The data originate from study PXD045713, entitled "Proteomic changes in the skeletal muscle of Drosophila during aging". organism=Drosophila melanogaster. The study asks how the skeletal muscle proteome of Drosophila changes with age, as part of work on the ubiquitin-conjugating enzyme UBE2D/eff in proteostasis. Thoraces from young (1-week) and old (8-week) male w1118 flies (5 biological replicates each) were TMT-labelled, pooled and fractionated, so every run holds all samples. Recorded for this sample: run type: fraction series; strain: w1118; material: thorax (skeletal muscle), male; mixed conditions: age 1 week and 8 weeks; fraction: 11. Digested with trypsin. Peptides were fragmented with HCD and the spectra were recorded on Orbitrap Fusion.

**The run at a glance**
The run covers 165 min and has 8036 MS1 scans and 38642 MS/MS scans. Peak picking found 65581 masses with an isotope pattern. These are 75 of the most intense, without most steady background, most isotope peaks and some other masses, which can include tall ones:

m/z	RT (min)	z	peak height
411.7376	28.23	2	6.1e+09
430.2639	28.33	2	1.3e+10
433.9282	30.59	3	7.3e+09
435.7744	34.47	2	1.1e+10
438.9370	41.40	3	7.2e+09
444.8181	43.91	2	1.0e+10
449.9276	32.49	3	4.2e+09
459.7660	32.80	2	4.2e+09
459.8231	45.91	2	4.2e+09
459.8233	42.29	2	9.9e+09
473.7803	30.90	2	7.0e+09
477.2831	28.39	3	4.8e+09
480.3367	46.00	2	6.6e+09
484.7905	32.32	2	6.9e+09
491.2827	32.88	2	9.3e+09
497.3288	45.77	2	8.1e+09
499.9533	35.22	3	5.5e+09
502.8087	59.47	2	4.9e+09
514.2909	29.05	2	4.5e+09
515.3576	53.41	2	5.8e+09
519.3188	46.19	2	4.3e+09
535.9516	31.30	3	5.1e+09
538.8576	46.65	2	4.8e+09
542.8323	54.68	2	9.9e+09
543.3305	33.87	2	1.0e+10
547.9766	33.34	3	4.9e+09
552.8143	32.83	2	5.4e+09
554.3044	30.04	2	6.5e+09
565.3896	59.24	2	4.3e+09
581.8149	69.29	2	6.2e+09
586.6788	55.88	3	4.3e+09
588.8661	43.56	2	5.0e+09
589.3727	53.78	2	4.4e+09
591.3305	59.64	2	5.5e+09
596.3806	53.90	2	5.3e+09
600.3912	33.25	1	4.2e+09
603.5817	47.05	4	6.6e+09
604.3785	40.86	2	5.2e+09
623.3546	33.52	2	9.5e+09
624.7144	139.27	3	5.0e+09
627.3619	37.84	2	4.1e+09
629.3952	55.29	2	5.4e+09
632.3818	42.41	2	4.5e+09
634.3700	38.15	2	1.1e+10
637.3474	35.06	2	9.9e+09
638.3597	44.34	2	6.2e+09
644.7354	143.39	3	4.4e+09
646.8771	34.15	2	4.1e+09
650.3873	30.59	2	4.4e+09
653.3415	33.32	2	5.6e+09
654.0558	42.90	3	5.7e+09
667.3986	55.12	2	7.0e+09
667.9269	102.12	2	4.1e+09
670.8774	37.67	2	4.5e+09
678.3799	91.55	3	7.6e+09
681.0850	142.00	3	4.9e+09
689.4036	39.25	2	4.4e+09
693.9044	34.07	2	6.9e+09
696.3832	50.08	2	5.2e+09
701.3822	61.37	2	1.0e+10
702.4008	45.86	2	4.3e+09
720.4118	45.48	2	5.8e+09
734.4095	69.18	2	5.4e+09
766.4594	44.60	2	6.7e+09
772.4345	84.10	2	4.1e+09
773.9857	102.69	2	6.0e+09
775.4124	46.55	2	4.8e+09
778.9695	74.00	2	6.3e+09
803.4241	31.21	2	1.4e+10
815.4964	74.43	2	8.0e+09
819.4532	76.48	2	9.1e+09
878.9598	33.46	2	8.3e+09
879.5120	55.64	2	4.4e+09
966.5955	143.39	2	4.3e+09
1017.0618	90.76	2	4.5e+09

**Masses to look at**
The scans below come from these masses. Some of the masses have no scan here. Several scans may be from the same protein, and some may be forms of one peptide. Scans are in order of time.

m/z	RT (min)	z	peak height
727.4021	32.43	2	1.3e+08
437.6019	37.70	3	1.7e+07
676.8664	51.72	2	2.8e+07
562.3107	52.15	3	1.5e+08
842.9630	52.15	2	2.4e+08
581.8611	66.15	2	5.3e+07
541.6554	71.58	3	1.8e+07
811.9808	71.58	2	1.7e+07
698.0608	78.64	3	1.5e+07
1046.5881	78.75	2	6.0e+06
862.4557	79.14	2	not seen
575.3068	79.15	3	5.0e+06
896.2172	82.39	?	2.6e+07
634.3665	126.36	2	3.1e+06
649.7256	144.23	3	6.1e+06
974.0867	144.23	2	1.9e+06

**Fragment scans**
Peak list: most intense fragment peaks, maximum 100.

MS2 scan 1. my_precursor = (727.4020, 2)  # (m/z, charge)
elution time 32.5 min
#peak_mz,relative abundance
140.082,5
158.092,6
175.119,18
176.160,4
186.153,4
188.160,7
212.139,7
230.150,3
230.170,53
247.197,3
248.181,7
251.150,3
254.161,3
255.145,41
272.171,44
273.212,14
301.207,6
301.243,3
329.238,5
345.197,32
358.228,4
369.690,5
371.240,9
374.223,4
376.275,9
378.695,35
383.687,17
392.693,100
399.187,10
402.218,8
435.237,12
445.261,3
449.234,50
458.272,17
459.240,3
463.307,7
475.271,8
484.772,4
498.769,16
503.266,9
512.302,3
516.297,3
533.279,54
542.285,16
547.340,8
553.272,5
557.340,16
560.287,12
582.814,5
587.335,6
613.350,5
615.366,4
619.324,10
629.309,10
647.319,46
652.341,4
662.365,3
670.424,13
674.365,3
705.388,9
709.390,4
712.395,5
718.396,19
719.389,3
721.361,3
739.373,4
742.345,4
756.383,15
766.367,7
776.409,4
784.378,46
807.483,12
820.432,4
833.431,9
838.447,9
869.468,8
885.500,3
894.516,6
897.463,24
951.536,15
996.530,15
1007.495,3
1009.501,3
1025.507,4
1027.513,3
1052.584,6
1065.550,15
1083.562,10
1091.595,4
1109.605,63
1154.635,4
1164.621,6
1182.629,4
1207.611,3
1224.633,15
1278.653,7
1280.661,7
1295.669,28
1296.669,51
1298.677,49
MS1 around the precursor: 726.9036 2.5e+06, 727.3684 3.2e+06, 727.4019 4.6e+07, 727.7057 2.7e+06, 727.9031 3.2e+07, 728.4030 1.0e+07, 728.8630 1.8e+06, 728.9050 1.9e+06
Ion assignments: 392.693: b6²⁺ | 1109.605: y11 | 533.279: b9-H2O²⁺ | 230.170: tag ion | 449.234: b7²⁺ | 784.378: b6 | 647.319: b5 | 272.171: y2 | 255.145: y2-NH3 | 345.197: b1 | 897.463: b7 | 718.396: precursor-H2O²⁺ | 175.119: y1 | 458.272: y4 | 383.687: b6-H2O²⁺ | 557.340: y5 | 498.769: b8²⁺ | 542.285: b9²⁺ | 1065.550: b9-H2O | 756.383: a6 | 996.530: b8 | 951.536: y9 | 670.424: y6 | 560.287: b4 | 807.483: y7 | 619.324: a5 | 1083.562: b9 | 629.309: b5-H2O | 503.266: b3 | 371.240: y3 | 402.218: b2 | 475.271: a3 | 869.468: a7 | 766.367: b6-H2O | 1164.621: b10-H2O | 158.092: y1-NH3 | 1052.584: y10 | 894.516: y8 | 582.814: b10-H2O²⁺ | 1182.629: b10 | 1154.635: a10 | 1091.595: y11-H2O | 374.223: a2 | 251.150: int HL | 254.161: y2-H2O
Rank 1: (+229.16)-DGTGSHLVSVPR 99%
Source protein: 26S proteasome non-ATPase regulatory subunit 4 (Rpn10, P55035)

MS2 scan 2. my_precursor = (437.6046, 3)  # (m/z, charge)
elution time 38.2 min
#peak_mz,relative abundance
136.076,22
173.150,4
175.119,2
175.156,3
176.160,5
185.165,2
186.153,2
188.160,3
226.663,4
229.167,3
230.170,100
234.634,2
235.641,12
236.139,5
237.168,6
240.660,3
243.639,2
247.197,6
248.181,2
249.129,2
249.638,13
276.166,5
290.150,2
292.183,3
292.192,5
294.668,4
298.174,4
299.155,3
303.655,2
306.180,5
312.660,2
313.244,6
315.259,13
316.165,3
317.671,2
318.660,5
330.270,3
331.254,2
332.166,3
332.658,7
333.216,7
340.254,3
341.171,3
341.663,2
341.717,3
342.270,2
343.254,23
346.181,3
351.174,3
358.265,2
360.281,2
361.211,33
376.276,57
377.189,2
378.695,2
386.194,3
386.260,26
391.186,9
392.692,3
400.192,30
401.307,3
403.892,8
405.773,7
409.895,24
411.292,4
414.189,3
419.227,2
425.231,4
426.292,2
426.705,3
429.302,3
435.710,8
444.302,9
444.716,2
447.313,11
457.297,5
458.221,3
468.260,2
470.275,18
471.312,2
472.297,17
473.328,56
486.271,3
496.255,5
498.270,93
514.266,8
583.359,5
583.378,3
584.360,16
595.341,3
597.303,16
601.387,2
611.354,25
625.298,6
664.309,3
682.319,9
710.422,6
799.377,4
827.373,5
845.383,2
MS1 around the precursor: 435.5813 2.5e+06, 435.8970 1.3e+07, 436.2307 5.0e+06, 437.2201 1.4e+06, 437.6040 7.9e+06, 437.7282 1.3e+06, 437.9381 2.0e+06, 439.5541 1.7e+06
Ion assignments: 230.170: tag ion | 498.270: b2 | 376.276: y1 | 473.328: y2 | 361.211: b1 | 611.354: b3 | 470.275: a2 | 584.360: y3-NH3 | 249.638: b2²⁺ | 333.216: a1 | 237.168: y2²⁺ | 710.422: b4 | 583.359: a3 | 306.180: b3²⁺ | 583.378: y3-H2O | 601.387: y3 | 358.265: y1-H2O
Rank 1: (+229.16)-MHLVQPK(+229.16) 95%
Source protein: 26S proteasome non-ATPase regulatory subunit 4 (Rpn10, P55035)

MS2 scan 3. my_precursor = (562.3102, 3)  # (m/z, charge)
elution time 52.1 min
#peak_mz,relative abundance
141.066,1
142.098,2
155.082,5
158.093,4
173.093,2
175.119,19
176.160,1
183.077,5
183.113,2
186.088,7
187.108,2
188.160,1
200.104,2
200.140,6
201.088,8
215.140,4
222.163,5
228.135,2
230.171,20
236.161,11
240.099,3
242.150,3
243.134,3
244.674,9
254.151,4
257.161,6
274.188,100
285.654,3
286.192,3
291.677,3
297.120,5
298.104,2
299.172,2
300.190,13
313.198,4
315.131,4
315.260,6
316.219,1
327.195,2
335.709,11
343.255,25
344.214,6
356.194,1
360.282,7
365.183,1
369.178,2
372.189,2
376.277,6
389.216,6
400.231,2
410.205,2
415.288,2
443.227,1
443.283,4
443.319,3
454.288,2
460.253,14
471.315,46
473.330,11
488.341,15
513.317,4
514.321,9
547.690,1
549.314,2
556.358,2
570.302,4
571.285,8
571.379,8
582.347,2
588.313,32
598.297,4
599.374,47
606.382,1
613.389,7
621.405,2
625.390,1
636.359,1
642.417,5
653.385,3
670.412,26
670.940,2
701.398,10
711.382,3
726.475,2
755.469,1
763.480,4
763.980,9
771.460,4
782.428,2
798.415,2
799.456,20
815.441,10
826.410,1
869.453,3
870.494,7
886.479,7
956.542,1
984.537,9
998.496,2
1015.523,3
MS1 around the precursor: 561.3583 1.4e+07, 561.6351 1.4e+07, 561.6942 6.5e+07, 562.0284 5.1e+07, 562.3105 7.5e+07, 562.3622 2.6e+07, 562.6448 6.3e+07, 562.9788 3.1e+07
Ion assignments: 274.188: y2 | 599.374: b3 | 471.315: b2 | 588.313: y5 | 670.412: b4 | 343.255: b1 | 799.456: b5 | 230.171: tag ion | 175.119: y1 | 460.253: y4 | 701.398: y6 | 815.441: y7 | 984.537: b7 | 571.379: a3 | 201.088: int AE | 571.285: y5-NH3 | 886.479: y8 | 870.494: b6 | 186.088: int AN | 389.216: y3 | 200.140: int NI-CO | 315.260: a1 | 257.161: y2-NH3 | 183.077: int AE-H2O | 297.120: int EAN-H2O | 642.417: a4 | 158.093: y1-NH3 | 315.131: int EAN | 570.302: y5-H2O | 771.460: a5 | 443.319: a2 | 869.453: y8-NH3 | 285.654: y5-H2O²⁺ | 653.385: b4-NH3 | 242.150: int IQ | 1015.523: y9 | 798.415: y7-NH3 | 173.093: int AE-CO | 228.135: int NI | 454.288: b2-NH3 | 372.189: y3-NH3 | 582.347: b3-NH3 | 299.172: int ANI | 200.104: int QA | 782.428: b5-NH3 | 998.496: y9-NH3 | 356.194: int NIQ | 956.542: a7 | 443.227: y4-NH3
Rank 1: (+229.16)-LQQAEANIQADVR 99%
Source protein: LD34147p (Dmel\CG5080, Q7K3E2)

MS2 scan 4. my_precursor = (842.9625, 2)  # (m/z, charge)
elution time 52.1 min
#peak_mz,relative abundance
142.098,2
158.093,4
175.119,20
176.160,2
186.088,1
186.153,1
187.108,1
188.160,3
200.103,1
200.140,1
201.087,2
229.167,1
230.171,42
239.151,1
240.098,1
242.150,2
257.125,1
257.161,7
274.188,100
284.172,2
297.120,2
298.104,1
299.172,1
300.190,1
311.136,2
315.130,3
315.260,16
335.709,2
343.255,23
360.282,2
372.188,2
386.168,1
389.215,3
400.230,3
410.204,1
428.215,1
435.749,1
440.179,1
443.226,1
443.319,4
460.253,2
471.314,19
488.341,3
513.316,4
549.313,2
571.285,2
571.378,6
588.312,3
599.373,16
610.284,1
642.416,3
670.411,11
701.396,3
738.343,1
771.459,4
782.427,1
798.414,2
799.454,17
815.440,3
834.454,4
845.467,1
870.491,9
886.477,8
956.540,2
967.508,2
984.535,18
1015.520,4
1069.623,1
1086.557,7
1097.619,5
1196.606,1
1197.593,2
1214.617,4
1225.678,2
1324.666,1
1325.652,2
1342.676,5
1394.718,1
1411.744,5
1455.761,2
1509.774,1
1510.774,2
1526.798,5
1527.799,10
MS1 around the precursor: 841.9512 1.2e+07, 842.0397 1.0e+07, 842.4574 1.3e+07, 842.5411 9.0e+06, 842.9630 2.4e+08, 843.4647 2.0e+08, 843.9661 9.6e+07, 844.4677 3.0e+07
The same neutral mass as scan 3, in a different charge state and at about the same time. The peaks in common include that scan's y2, y3, y4, y5, y6, y7, y8 and y9.
Ion assignments: 274.188: y2 | 230.171: tag ion | 343.255: b1 | 175.119: y1 | 471.314: b2 | 984.535: b7 | 799.454: b5 | 315.260: a1 | 599.373: b3 | 670.411: b4 | 870.491: b6 | 886.477: y8 | 257.161: y2-NH3 | 1086.557: y10 | 571.378: a3 | 1342.676: y12 | 1411.744: b11 | 1097.619: b8 | 158.093: y1-NH3 | 443.319: a2 | 834.454: precursor-NH3²⁺ | 1214.617: y11 | 1015.520: y9 | 771.459: a5 | 315.130: int EAN | 642.416: a4 | 588.312: y5 | 815.440: y7 | 389.215: y3 | 701.396: y6 | 1325.652: y12-NH3 | 372.188: y3-NH3 | 956.540: a7 | 460.253: y4 | 1225.678: b9 | 297.120: int EAN-H2O | 798.414: y7-NH3 | 201.087: int AE | 1197.593: y11-NH3 | 242.150: int IQ | 967.508: b7-NH3 | 571.285: y5-NH3 | 1394.718: b11-NH3 | 257.125: int QQ | 443.226: y4-NH3 | 186.088: int AN | 1069.623: a8 | 428.215: int EANI | 200.103: int QA | 1324.666: y12-H2O | 299.172: int ANI | 386.168: int AEAN | 1196.606: y11-H2O | 782.427: b5-NH3
Rank 1: (+229.16)-LQQAEANIQADVR 99%
Source protein: LD34147p (Dmel\CG5080, Q7K3E2)

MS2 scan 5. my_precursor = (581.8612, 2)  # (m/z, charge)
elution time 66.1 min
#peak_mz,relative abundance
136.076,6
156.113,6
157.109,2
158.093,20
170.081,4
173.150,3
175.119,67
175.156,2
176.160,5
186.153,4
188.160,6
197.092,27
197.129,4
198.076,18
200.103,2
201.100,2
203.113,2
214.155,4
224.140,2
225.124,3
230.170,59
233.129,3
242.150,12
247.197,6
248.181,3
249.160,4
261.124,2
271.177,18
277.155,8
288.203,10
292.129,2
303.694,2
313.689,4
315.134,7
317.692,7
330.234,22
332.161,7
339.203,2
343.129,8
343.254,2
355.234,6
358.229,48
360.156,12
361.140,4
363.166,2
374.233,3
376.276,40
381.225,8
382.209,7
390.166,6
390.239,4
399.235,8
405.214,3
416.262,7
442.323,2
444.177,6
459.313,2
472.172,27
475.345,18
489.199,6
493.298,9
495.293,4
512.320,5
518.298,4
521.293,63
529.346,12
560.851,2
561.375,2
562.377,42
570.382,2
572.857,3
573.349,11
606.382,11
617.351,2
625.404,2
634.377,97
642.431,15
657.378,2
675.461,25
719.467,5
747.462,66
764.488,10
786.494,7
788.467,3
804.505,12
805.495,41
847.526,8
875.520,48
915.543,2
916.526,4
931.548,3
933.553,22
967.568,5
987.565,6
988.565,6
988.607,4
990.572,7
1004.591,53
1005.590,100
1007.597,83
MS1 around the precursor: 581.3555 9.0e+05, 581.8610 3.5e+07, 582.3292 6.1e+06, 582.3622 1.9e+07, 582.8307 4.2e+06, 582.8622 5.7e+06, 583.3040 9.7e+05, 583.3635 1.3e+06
Ion assignments: 634.377: b3 | 175.119: y1 | 747.462: b4 | 521.293: b2 | 230.170: tag ion | 358.229: b1 | 875.520: b5 | 805.495: y6 | 330.234: a1 | 158.093: y1-NH3 | 271.177: y2-NH3 | 642.431: y5 | 529.346: y4 | 242.150: int LQ | 606.382: a3 | 573.349: precursor-NH3²⁺ | 288.203: y2 | 493.298: a2 | 277.155: int YL | 847.526: a5 | 399.235: y3-NH3 | 416.262: y3 | 136.076: imm(Y) | 355.234: int LLQ | 719.467: a4 | 512.320: y4-NH3 | 988.607: b6 | 518.298: int YLLQ | 214.155: int LQ-CO | 249.160: int YL-CO | 390.239: int YLL | 788.467: y6-NH3 | 572.857: precursor-H2O²⁺ | 157.109: y1-H2O | 625.404: y5-NH3 | 617.351: b3-NH3
Rank 1: (+229.16)-QYLLQLR 99%
Source protein: Actin-related protein 2/3 complex subunit 3 (Arpc3A, Q9VF28)

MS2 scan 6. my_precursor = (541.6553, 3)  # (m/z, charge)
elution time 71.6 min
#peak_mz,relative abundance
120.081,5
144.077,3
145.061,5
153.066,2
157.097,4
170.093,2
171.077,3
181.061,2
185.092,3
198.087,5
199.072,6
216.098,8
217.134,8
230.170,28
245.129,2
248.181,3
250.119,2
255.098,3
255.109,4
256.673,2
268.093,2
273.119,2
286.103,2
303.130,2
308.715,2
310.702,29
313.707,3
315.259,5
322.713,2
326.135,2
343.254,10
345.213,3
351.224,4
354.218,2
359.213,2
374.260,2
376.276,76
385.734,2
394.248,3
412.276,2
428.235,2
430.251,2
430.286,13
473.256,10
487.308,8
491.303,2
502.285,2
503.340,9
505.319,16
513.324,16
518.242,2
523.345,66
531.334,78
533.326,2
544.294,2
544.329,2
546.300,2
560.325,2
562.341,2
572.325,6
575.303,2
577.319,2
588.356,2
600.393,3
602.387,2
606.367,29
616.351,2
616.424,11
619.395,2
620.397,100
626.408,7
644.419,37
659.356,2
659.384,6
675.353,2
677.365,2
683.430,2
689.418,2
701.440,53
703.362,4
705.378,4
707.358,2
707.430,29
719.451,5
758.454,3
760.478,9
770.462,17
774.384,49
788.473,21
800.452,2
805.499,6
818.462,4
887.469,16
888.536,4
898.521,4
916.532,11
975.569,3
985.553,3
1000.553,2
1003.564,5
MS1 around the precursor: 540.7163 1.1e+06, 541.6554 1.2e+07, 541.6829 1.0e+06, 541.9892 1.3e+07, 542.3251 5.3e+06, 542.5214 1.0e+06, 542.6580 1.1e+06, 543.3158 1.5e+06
Ion assignments: 620.397: y3 | 531.334: b3 | 376.276: y1 | 523.345: y2 | 701.440: b5 | 644.419: b4 | 707.430: y4 | 310.702: y3²⁺ | 230.170: tag ion | 788.473: b6 | 770.462: b6-H2O | 513.324: b3-H2O | 430.286: b2 | 916.532: b7 | 616.424: a4 | 343.254: b1 | 760.478: a6 | 503.340: a3 | 217.134: int PF-CO | 216.098: int SQ | 626.408: b4-H2O | 198.087: int SQ-H2O | 145.061: int GS | 1003.564: b8 | 120.081: imm(F) | 315.259: a1 | 255.109: int GSQ-H2O | 818.462: y5-NH3 | 888.536: a7 | 157.097: int SP-CO | 898.521: b7-H2O | 975.569: a8 | 185.092: int SP | 345.213: y4-H2O²⁺ | 985.553: b8-H2O | 354.218: y4²⁺ | 412.276: b2-H2O | 273.119: int GSQ | 245.129: int PF | 303.130: int SQS | 683.430: b5-H2O | 689.418: y4-H2O | 602.387: y3-H2O
Rank 1: (+229.16)-LSTIGSQSPFK(+229.16) 99%
Source protein: Protein numb (numb, P16554)

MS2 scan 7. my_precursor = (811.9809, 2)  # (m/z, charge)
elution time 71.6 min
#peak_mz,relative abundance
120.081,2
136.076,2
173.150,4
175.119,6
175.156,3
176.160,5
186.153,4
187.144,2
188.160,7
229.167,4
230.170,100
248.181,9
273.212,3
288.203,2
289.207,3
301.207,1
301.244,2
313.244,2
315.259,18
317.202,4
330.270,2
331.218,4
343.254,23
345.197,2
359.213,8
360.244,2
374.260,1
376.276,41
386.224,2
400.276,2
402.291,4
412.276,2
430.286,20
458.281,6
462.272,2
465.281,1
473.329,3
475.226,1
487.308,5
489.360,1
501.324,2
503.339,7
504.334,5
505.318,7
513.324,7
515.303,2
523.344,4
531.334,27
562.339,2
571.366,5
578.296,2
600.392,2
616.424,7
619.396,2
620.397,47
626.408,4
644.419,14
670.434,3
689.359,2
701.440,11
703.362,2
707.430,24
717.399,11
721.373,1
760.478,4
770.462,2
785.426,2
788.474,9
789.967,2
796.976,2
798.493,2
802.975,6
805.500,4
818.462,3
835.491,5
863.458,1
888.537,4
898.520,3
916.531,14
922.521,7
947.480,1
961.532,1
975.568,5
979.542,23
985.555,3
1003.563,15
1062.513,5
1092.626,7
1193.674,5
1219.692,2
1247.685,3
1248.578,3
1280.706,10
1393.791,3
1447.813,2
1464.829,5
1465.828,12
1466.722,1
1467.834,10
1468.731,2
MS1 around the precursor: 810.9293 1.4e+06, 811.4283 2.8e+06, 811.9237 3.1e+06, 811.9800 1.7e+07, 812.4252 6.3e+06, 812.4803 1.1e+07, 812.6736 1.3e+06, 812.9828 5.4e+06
Same neutral mass as scan 6, in a different charge state and at about the same time. Recurring here: scan 6's b5, b6, b7, b8, y1, y2, y3 and y4.
Ion assignments: 230.170: tag ion | 620.397: y3 | 376.276: y1 | 531.334: b3 | 707.430: y4 | 343.254: b1 | 979.542: y7 | 430.286: b2 | 315.259: a1 | 1003.563: b8 | 916.531: b7 | 644.419: b4 | 701.440: b5 | 1280.706: y10 | 788.474: b6 | 503.339: a3 | 616.424: a4 | 922.521: y6 | 1092.626: y8 | 513.324: b3-H2O | 802.975: precursor-H2O²⁺ | 975.568: a8 | 835.491: y5 | 1193.674: y9 | 888.537: a7 | 523.344: y2 | 626.408: b4-H2O | 760.478: a6 | 402.291: a2 | 898.520: b7-H2O | 818.462: y5-NH3 | 985.555: b8-H2O | 1247.685: b10 | 770.462: b6-H2O | 1219.692: a10 | 412.276: b2-H2O | 120.081: imm(F) | 961.532: y7-H2O
Rank 1: (+229.16)-LSTIGSQSPFK(+229.16) 99%
Source protein: Protein numb (numb, P16554)

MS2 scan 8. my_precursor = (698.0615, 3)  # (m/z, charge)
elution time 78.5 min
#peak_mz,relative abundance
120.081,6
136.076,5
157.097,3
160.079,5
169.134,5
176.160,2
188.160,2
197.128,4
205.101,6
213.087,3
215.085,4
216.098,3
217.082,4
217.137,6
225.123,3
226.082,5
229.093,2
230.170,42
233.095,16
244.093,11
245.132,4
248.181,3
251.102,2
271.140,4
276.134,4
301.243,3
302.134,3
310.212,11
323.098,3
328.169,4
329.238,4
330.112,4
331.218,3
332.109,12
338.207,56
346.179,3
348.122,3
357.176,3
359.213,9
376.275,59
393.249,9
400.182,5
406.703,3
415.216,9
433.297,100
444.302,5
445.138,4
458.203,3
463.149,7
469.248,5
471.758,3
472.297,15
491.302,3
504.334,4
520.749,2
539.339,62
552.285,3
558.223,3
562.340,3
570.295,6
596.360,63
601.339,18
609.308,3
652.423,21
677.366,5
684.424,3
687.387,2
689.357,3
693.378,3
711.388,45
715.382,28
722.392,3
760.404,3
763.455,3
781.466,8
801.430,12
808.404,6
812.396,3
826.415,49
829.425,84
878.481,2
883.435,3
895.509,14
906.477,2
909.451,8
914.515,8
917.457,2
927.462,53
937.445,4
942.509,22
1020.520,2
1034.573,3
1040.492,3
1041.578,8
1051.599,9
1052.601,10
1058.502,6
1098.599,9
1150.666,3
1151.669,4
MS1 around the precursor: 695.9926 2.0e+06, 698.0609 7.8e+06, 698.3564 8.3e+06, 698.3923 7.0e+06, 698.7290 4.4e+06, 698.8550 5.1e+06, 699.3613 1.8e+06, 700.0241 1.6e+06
Ion assignments: 829.425: b5 | 539.339: y2 | 376.275: y1 | 230.170: tag ion | 715.382: b4 | 942.509: b6 | 652.423: y3 | 601.339: b3 | 472.297: b2 | 895.509: y5 | 801.430: a5 | 1052.601: y7 iso1 | 1098.599: b8 | 359.213: b1 | 1051.599: y7 | 1041.578: b7 | 914.515: a6 | 781.466: y4 | 136.076: imm(Y) | 400.182: int GVNE | 444.302: a2 | 1151.669: y8 iso1 | 271.140: int GVN | 331.218: a1 | 812.396: b5-NH3 | 1150.666: y8 | 763.455: y4-H2O | 357.176: int LEN | 1034.573: y7-NH3 | 687.387: a4 | 878.481: y5-NH3
Rank 1: (+229.16)-ELENNIVGVNEIYK(+229.16) 99%
Source protein: LD23667p (Syx7, Q7K0X9)

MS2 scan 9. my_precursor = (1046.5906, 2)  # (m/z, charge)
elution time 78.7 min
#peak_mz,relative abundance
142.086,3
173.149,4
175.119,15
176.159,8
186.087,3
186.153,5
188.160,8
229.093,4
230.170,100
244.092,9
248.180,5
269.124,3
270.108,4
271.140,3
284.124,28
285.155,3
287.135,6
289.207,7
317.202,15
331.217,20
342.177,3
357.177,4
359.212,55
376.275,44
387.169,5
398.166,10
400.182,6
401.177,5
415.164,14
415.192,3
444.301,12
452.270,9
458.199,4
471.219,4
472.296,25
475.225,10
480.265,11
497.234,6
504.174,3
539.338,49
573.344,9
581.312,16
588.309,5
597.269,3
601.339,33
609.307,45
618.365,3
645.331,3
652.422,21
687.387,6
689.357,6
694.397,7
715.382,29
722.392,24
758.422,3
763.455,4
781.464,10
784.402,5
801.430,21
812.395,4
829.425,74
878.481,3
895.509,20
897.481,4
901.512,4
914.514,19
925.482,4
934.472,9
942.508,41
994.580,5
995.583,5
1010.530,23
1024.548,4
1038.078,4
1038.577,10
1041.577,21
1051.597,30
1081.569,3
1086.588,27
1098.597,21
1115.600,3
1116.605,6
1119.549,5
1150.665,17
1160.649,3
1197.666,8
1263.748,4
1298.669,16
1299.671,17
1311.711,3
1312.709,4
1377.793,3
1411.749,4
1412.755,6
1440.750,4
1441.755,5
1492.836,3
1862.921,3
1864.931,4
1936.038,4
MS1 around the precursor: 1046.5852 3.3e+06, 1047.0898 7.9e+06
Same neutral mass as scan 8, in a different charge state and at about the same time. Recurring here: that scan's b8, y1, y2, y3, y4, y5, y7 and y8.
Ion assignments: 230.170: tag ion | 829.425: b5 | 359.212: b1 | 539.338: y2 | 376.275: y1 | 942.508: b6 | 601.339: b3 | 1051.597: y7 | 715.382: b4 | 472.296: b2 | 801.430: a5 | 1041.577: b7 | 1098.597: b8 | 652.422: y3 | 895.509: y5 | 331.217: a1 | 914.514: a6 | 1150.665: y8 | 444.301: a2 | 781.464: y4 | 1038.577: precursor-NH3²⁺ iso1 | 573.344: a3 | 244.092: int EN | 1197.666: b9 | 687.387: a4 | 400.182: int GVNE | 1412.755: a11 | 995.583: y6 iso1 | 1441.755: b11 iso1 | 994.580: y6 | 1038.078: precursor-NH3²⁺ | 357.177: int LEN | 471.219: int LENN | 1024.548: b7-NH3 | 1440.750: b11 | 812.395: b5-NH3 | 925.482: b6-NH3 | 1263.748: y9 | 1312.709: b10 iso1 | 763.455: y4-H2O | 229.093: int NN | 878.481: y5-NH3 | 1081.569: b8-NH3 | 1311.711: b10 | 271.140: int GVN | 342.177: int NNI | 1377.793: y10
Rank 1: (+229.16)-ELENNIVGVNEIYK(+229.16) 99%
Source protein: LD23667p (Syx7, Q7K0X9)

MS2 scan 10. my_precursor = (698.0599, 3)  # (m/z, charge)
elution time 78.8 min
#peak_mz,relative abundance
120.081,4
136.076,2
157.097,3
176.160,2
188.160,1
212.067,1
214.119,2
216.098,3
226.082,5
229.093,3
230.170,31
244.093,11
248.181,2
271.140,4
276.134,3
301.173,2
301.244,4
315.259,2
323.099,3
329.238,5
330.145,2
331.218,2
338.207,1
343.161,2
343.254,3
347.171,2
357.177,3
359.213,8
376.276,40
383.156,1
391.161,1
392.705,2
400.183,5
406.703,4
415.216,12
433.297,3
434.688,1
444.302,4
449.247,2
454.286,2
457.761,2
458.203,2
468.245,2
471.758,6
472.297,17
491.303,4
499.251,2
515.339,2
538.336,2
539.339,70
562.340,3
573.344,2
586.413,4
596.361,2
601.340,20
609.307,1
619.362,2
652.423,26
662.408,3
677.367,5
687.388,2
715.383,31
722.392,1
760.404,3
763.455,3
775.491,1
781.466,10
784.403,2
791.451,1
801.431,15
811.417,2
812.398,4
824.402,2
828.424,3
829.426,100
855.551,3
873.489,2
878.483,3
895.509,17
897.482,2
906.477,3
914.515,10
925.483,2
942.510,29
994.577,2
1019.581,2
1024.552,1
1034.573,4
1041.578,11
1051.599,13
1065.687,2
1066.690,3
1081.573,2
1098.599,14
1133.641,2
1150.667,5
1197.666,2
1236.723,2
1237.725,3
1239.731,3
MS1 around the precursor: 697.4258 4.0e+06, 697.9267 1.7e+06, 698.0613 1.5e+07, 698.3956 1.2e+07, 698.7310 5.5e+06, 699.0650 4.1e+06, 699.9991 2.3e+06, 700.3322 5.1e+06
Same precursor as scan 8 and at about the same time. Recurring here: that scan's b8, y1, y2, y3, y4, y5, y7 and y8.
Ion assignments: 829.426: b5 | 539.339: y2 | 376.276: y1 | 715.383: b4 | 230.170: tag ion | 942.510: b6 | 652.423: y3 | 601.340: b3 | 472.297: b2 | 895.509: y5 | 801.431: a5 | 1098.599: b8 | 1051.599: y7 | 1041.578: b7 | 244.093: int EN | 781.466: y4 | 914.515: a6 | 359.213: b1 | 226.082: int EN-H2O | 400.183: int GVNE | 1150.667: y8 | 444.302: a2 | 812.398: b5-NH3 | 271.140: int GVN | 1034.573: y7-NH3 | 216.098: int EN-CO | 157.097: int VG | 763.455: y4-H2O | 357.177: int LEN | 878.483: y5-NH3 | 229.093: int NN | 687.388: a4 | 573.344: a3 | 331.218: a1 | 343.161: int VNE | 994.577: y6 | 136.076: imm(Y) | 214.119: int VN | 925.483: b6-NH3 | 811.417: b5-H2O | 1197.666: b9 | 1081.573: b8-NH3 | 1133.641: y8-NH3 | 454.286: b2-H2O | 1024.552: b7-NH3
Rank 1: (+229.16)-ELENNIVGVNEIYK(+229.16) 99%
Source protein: LD23667p (Syx7, Q7K0X9)

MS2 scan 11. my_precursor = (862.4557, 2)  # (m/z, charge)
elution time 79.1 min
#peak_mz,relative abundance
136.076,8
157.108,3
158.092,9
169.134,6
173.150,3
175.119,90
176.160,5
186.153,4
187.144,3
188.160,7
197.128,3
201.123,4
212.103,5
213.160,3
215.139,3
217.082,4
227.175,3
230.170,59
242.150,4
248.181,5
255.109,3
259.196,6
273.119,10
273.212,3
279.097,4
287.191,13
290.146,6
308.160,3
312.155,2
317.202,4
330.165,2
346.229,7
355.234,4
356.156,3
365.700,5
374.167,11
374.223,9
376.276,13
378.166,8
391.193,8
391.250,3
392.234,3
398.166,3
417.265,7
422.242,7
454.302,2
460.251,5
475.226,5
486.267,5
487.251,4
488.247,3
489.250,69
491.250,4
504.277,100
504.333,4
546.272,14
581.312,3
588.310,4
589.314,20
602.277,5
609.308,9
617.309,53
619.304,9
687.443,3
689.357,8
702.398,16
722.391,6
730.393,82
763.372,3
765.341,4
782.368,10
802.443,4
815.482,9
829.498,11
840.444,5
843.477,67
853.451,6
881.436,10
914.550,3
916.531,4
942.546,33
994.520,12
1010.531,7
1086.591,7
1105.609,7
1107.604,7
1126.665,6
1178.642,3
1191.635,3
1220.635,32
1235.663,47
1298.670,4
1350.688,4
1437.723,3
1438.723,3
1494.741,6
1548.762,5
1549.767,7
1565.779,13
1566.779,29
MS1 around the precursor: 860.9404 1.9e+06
Ion assignments: 504.277: y4 | 175.119: y1 | 730.393: b6 | 489.250: b3 | 843.477: b7 | 230.170: tag ion | 617.309: b5 | 1235.663: y11 | 942.546: b8 | 1220.635: b10 | 589.314: a5 | 702.398: a6 | 546.272: b4 | 287.191: b1 | 994.520: y8 | 374.167: y3-NH3 | 881.436: y7 | 273.119: y2-NH3 | 782.368: y6 | 815.482: a7 | 619.304: y5 | 374.223: b2 | 158.092: y1-NH3 | 391.193: y3 | 378.166: int VYD | 136.076: imm(Y) | 1107.604: y9 | 346.229: a2 | 1105.609: b9 | 290.146: y2 | 853.451: precursor-H2O²⁺ | 259.196: a1 | 602.277: y5-NH3 | 486.267: y4-H2O | 217.082: int TD | 279.097: int YD | 487.251: y4-NH3 | 491.250: int LVYD | 242.150: int GAL | 1350.688: y12 | 355.234: int GALL | 765.341: y6-NH3 | 581.312: y10-NH3²⁺ | 197.128: int IT-H2O | 914.550: a8 | 215.139: int IT | 1178.642: y10 | 187.144: int IT-CO | 1438.723: y13 iso1 | 1437.723: y13 | 213.160: int LV | 157.108: y1-H2O | 227.175: int LL | 312.155: int DIT-H2O | 330.165: int DIT
Rank 1: (+229.16)-GSDGALLVYDITDR 99%
Source protein: Ras-related protein Rab-21 (Rab21-RC, C0H6Z7)

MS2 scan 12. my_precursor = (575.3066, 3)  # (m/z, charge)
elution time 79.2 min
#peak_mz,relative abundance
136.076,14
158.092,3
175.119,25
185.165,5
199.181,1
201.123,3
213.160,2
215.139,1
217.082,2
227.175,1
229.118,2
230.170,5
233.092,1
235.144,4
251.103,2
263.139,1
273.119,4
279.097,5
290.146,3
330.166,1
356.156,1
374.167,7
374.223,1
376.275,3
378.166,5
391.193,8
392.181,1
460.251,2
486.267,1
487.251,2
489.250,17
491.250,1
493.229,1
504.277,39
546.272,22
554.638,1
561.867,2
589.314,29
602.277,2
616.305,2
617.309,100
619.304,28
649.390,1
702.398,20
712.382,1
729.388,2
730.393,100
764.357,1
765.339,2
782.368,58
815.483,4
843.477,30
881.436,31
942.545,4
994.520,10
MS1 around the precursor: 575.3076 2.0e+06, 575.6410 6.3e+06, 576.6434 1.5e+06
Same neutral mass as scan 11, at another charge and at about the same time. Recurring here: that scan's y1, y2, y3, y4, y5, y6, y7 and y8.
Ion assignments: 730.393: b6 | 617.309: b5 | 782.368: y6 | 504.277: y4 | 881.436: y7 | 843.477: b7 | 589.314: a5 | 619.304: y5 | 175.119: y1 | 546.272: b4 | 702.398: a6 | 489.250: b3 | 136.076: imm(Y) | 994.520: y8 | 391.193: y3 | 374.167: y3-NH3 | 279.097: int YD | 378.166: int VYD | 230.170: tag ion | 185.165: int LV-CO | 815.483: a7 | 273.119: y2-NH3 | 235.144: int VY-CO | 942.545: b8 | 290.146: y2 | 158.092: y1-NH3 | 201.123: int DI-CO | 765.339: y6-NH3 | 602.277: y5-NH3 | 487.251: y4-NH3 | 251.103: int YD-CO | 217.082: int TD | 213.160: int LV | 229.118: int DI | 764.357: y6-H2O | 199.181: int LL-CO | 330.166: int DIT | 263.139: int VY | 486.267: y4-H2O | 374.223: b2 | 493.229: int YDIT | 227.175: int LL | 392.181: int YDI | 491.250: int LVYD | 215.139: int IT | 712.382: b6-H2O
Rank 1: (+229.16)-GSDGALLVYDITDR 99%
Source protein: Ras-related protein Rab-21 (Rab21-RC, C0H6Z7)

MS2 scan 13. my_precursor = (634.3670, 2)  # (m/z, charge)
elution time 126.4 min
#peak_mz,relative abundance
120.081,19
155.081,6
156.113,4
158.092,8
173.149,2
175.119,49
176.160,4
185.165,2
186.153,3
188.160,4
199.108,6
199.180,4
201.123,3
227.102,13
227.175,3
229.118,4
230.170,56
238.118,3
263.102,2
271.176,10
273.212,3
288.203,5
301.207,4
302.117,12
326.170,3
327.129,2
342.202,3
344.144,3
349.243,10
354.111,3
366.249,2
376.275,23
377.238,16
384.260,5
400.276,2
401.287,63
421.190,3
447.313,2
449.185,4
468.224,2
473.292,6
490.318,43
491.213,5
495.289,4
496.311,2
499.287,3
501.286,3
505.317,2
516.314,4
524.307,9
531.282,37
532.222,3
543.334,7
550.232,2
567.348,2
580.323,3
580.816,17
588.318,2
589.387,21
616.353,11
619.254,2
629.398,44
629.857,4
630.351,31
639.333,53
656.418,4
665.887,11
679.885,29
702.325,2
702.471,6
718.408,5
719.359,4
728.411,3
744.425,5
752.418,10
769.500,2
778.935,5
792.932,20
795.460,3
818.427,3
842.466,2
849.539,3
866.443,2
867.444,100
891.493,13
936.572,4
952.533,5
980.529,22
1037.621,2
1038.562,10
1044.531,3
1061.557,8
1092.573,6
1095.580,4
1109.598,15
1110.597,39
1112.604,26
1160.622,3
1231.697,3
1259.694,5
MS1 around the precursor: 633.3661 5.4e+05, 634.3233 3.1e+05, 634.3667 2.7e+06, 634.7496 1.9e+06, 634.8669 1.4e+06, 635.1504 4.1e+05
Ion assignments: 867.444: b5 | 401.287: y3 | 230.170: tag ion | 639.333: b3 | 175.119: y1 | 629.398: y5 | 980.529: b6 | 120.081: imm(F) | 377.238: b1 | 891.493: y7 | 349.243: a1 | 271.176: y2-NH3 | 752.418: b4 | 524.307: b2 | 158.092: y1-NH3 | 744.425: y6 | 384.260: y3-NH3 | 491.213: int FDLD | 952.533: a6 | 288.203: y2 | 199.180: int LL-CO | 229.118: int DL | 516.314: y4 | 499.287: y4-NH3 | 227.175: int LL | 342.202: int LDL | 201.123: int DL-CO | 344.144: int DLD | 263.102: int FD | 496.311: a2
Rank 1: (+229.16)-FFDLDLLR 99%
Source protein: BcDNA.LD28120 (out, Q9V3F9)

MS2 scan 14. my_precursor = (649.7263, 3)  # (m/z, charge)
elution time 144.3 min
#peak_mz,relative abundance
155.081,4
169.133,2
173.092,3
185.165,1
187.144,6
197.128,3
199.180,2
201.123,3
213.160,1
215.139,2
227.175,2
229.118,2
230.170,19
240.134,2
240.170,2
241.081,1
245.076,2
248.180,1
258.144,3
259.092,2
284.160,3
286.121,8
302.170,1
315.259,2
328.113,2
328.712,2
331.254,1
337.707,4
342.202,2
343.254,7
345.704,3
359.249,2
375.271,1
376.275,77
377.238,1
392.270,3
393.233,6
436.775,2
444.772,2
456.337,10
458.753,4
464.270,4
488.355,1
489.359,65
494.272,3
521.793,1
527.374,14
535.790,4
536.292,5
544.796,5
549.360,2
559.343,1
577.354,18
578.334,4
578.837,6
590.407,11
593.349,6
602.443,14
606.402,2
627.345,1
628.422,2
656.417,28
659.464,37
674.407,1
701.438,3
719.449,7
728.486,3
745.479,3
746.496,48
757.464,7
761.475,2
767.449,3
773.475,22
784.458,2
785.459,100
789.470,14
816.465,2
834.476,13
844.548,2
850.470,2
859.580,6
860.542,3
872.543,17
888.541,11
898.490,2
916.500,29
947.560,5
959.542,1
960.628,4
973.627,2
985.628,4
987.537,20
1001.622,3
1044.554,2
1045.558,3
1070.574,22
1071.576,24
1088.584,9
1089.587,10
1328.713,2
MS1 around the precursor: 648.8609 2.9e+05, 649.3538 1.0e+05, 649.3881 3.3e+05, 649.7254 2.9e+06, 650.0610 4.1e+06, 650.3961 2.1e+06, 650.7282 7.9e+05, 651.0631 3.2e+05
Ion assignments: 785.459: b5 | 376.275: y1 | 489.359: y2 | 746.496: y5 | 659.464: y4 | 916.500: b6 | 656.417: b4 | 1071.576: b8-H2O iso1 | 1070.574: b8-H2O | 987.537: b7 | 230.170: tag ion | 527.374: b3 | 602.443: y3 | 456.337: b2 | 1089.587: b8 iso1 | 1088.584: b8 | 343.254: b1 | 757.464: a5 | 859.580: y6 | 187.144: int TL-CO | 155.081: int AT-H2O | 960.628: y7 | 258.144: int LSG | 201.123: int LS | 284.160: int TLS-H2O | 173.092: int AT | 728.486: y5-H2O | 767.449: b5-H2O | 197.128: int TL-H2O | 215.139: int TL | 199.180: int LL-CO | 898.490: b6-H2O | 628.422: a4 | 315.259: a1 | 240.134: int LSG-H2O | 227.175: int LL | 259.092: int EE | 359.249: y1-NH3 | 959.542: a7 | 241.081: int EE-H2O | 302.170: int TLS
Rank 1: (+229.16)-LLAEEMATLSGLLK(+229.16) 99%
Source protein: LD34147p (Dmel\CG5080, Q7K3E2)

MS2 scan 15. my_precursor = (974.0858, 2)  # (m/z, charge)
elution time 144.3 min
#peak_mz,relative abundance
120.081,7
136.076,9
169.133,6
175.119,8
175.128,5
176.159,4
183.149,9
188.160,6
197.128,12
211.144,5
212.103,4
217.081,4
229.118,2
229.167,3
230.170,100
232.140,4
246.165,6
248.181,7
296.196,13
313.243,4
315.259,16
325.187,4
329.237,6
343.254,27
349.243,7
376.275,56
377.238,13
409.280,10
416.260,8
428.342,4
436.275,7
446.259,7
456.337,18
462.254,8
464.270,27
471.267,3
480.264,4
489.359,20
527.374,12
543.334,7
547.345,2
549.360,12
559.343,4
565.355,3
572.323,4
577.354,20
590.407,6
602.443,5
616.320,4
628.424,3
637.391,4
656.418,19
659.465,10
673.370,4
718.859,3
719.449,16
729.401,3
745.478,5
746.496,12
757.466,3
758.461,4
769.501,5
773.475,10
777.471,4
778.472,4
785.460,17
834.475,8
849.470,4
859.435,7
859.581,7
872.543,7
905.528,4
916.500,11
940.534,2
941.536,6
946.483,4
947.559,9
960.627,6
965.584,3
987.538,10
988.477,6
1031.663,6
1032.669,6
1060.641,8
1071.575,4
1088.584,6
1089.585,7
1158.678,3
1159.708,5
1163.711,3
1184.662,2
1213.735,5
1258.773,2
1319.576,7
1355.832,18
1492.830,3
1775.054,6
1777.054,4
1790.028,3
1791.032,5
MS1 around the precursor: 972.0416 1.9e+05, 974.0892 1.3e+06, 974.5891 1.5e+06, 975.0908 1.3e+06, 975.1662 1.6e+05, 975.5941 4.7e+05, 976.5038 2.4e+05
The same neutral mass as scan 14, in a different charge state and at about the same time. Shared peaks include scan 14's b8, y1, y2, y3, y4, y5, y6 and y7.
Ion assignments: 230.170: tag ion | 376.275: y1 | 343.254: b1 | 489.359: y2 | 656.418: b4 | 456.337: b2 | 785.460: b5 | 315.259: a1 | 527.374: b3 | 746.496: y5 | 916.500: b6 | 659.465: y4 | 987.538: b7 | 1089.585: b8 iso1 | 859.581: y6 | 1088.584: b8 | 1032.669: y8 iso1 | 960.627: y7 | 1031.663: y8 | 602.443: y3 | 428.342: a2 | 757.466: a5 | 628.424: a4
Rank 1: (+229.16)-LLAEEMATLSGLLK(+229.16) 99%
Source protein: LD34147p (Dmel\CG5080, Q7K3E2)

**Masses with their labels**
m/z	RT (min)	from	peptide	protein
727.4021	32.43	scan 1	(+229.16)-DGTGSHLVSVPR	Rpn10
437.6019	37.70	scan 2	(+229.16)-MHLVQPK(+229.16)	Rpn10
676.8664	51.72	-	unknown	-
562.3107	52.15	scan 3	(+229.16)-LQQAEANIQADVR	LD34147p (Q7K3E2)
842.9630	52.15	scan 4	(+229.16)-LQQAEANIQADVR	LD34147p (Q7K3E2)
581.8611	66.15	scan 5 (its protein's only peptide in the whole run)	(+229.16)-QYLLQLR	Arpc3A (rests on one peptide)
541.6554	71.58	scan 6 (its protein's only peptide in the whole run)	(+229.16)-LSTIGSQSPFK(+229.16)	numb (rests on one peptide)
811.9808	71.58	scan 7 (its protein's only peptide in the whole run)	(+229.16)-LSTIGSQSPFK(+229.16)	numb (rests on one peptide)
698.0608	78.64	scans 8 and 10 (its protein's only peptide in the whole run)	(+229.16)-ELENNIVGVNEIYK(+229.16)	Syx7 (rests on one peptide)
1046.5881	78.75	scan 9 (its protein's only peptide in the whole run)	(+229.16)-ELENNIVGVNEIYK(+229.16)	Syx7 (rests on one peptide)
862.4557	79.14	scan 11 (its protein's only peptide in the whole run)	(+229.16)-GSDGALLVYDITDR	Rab21-RC (rests on one peptide)
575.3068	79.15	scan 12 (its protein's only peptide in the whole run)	(+229.16)-GSDGALLVYDITDR	Rab21-RC (rests on one peptide)
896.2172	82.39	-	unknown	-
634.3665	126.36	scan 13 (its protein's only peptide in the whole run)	(+229.16)-FFDLDLLR	out (rests on one peptide)
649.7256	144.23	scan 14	(+229.16)-LLAEEMATLSGLLK(+229.16)	LD34147p (Q7K3E2)
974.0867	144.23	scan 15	(+229.16)-LLAEEMATLSGLLK(+229.16)	LD34147p (Q7K3E2)

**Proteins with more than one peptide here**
- Scans 1 and 2: 2 peptides of 26S proteasome non-ATPase regulatory subunit 4 (Rpn10, P55035). These scans cover residues 75-81 and 164-175 of its 396 residues.
- Scans 3, 4, 14 and 15: 2 peptides of LD34147p (Dmel\CG5080, Q7K3E2). These scans cover residues 305-317 and 382-395 of its 554 residues.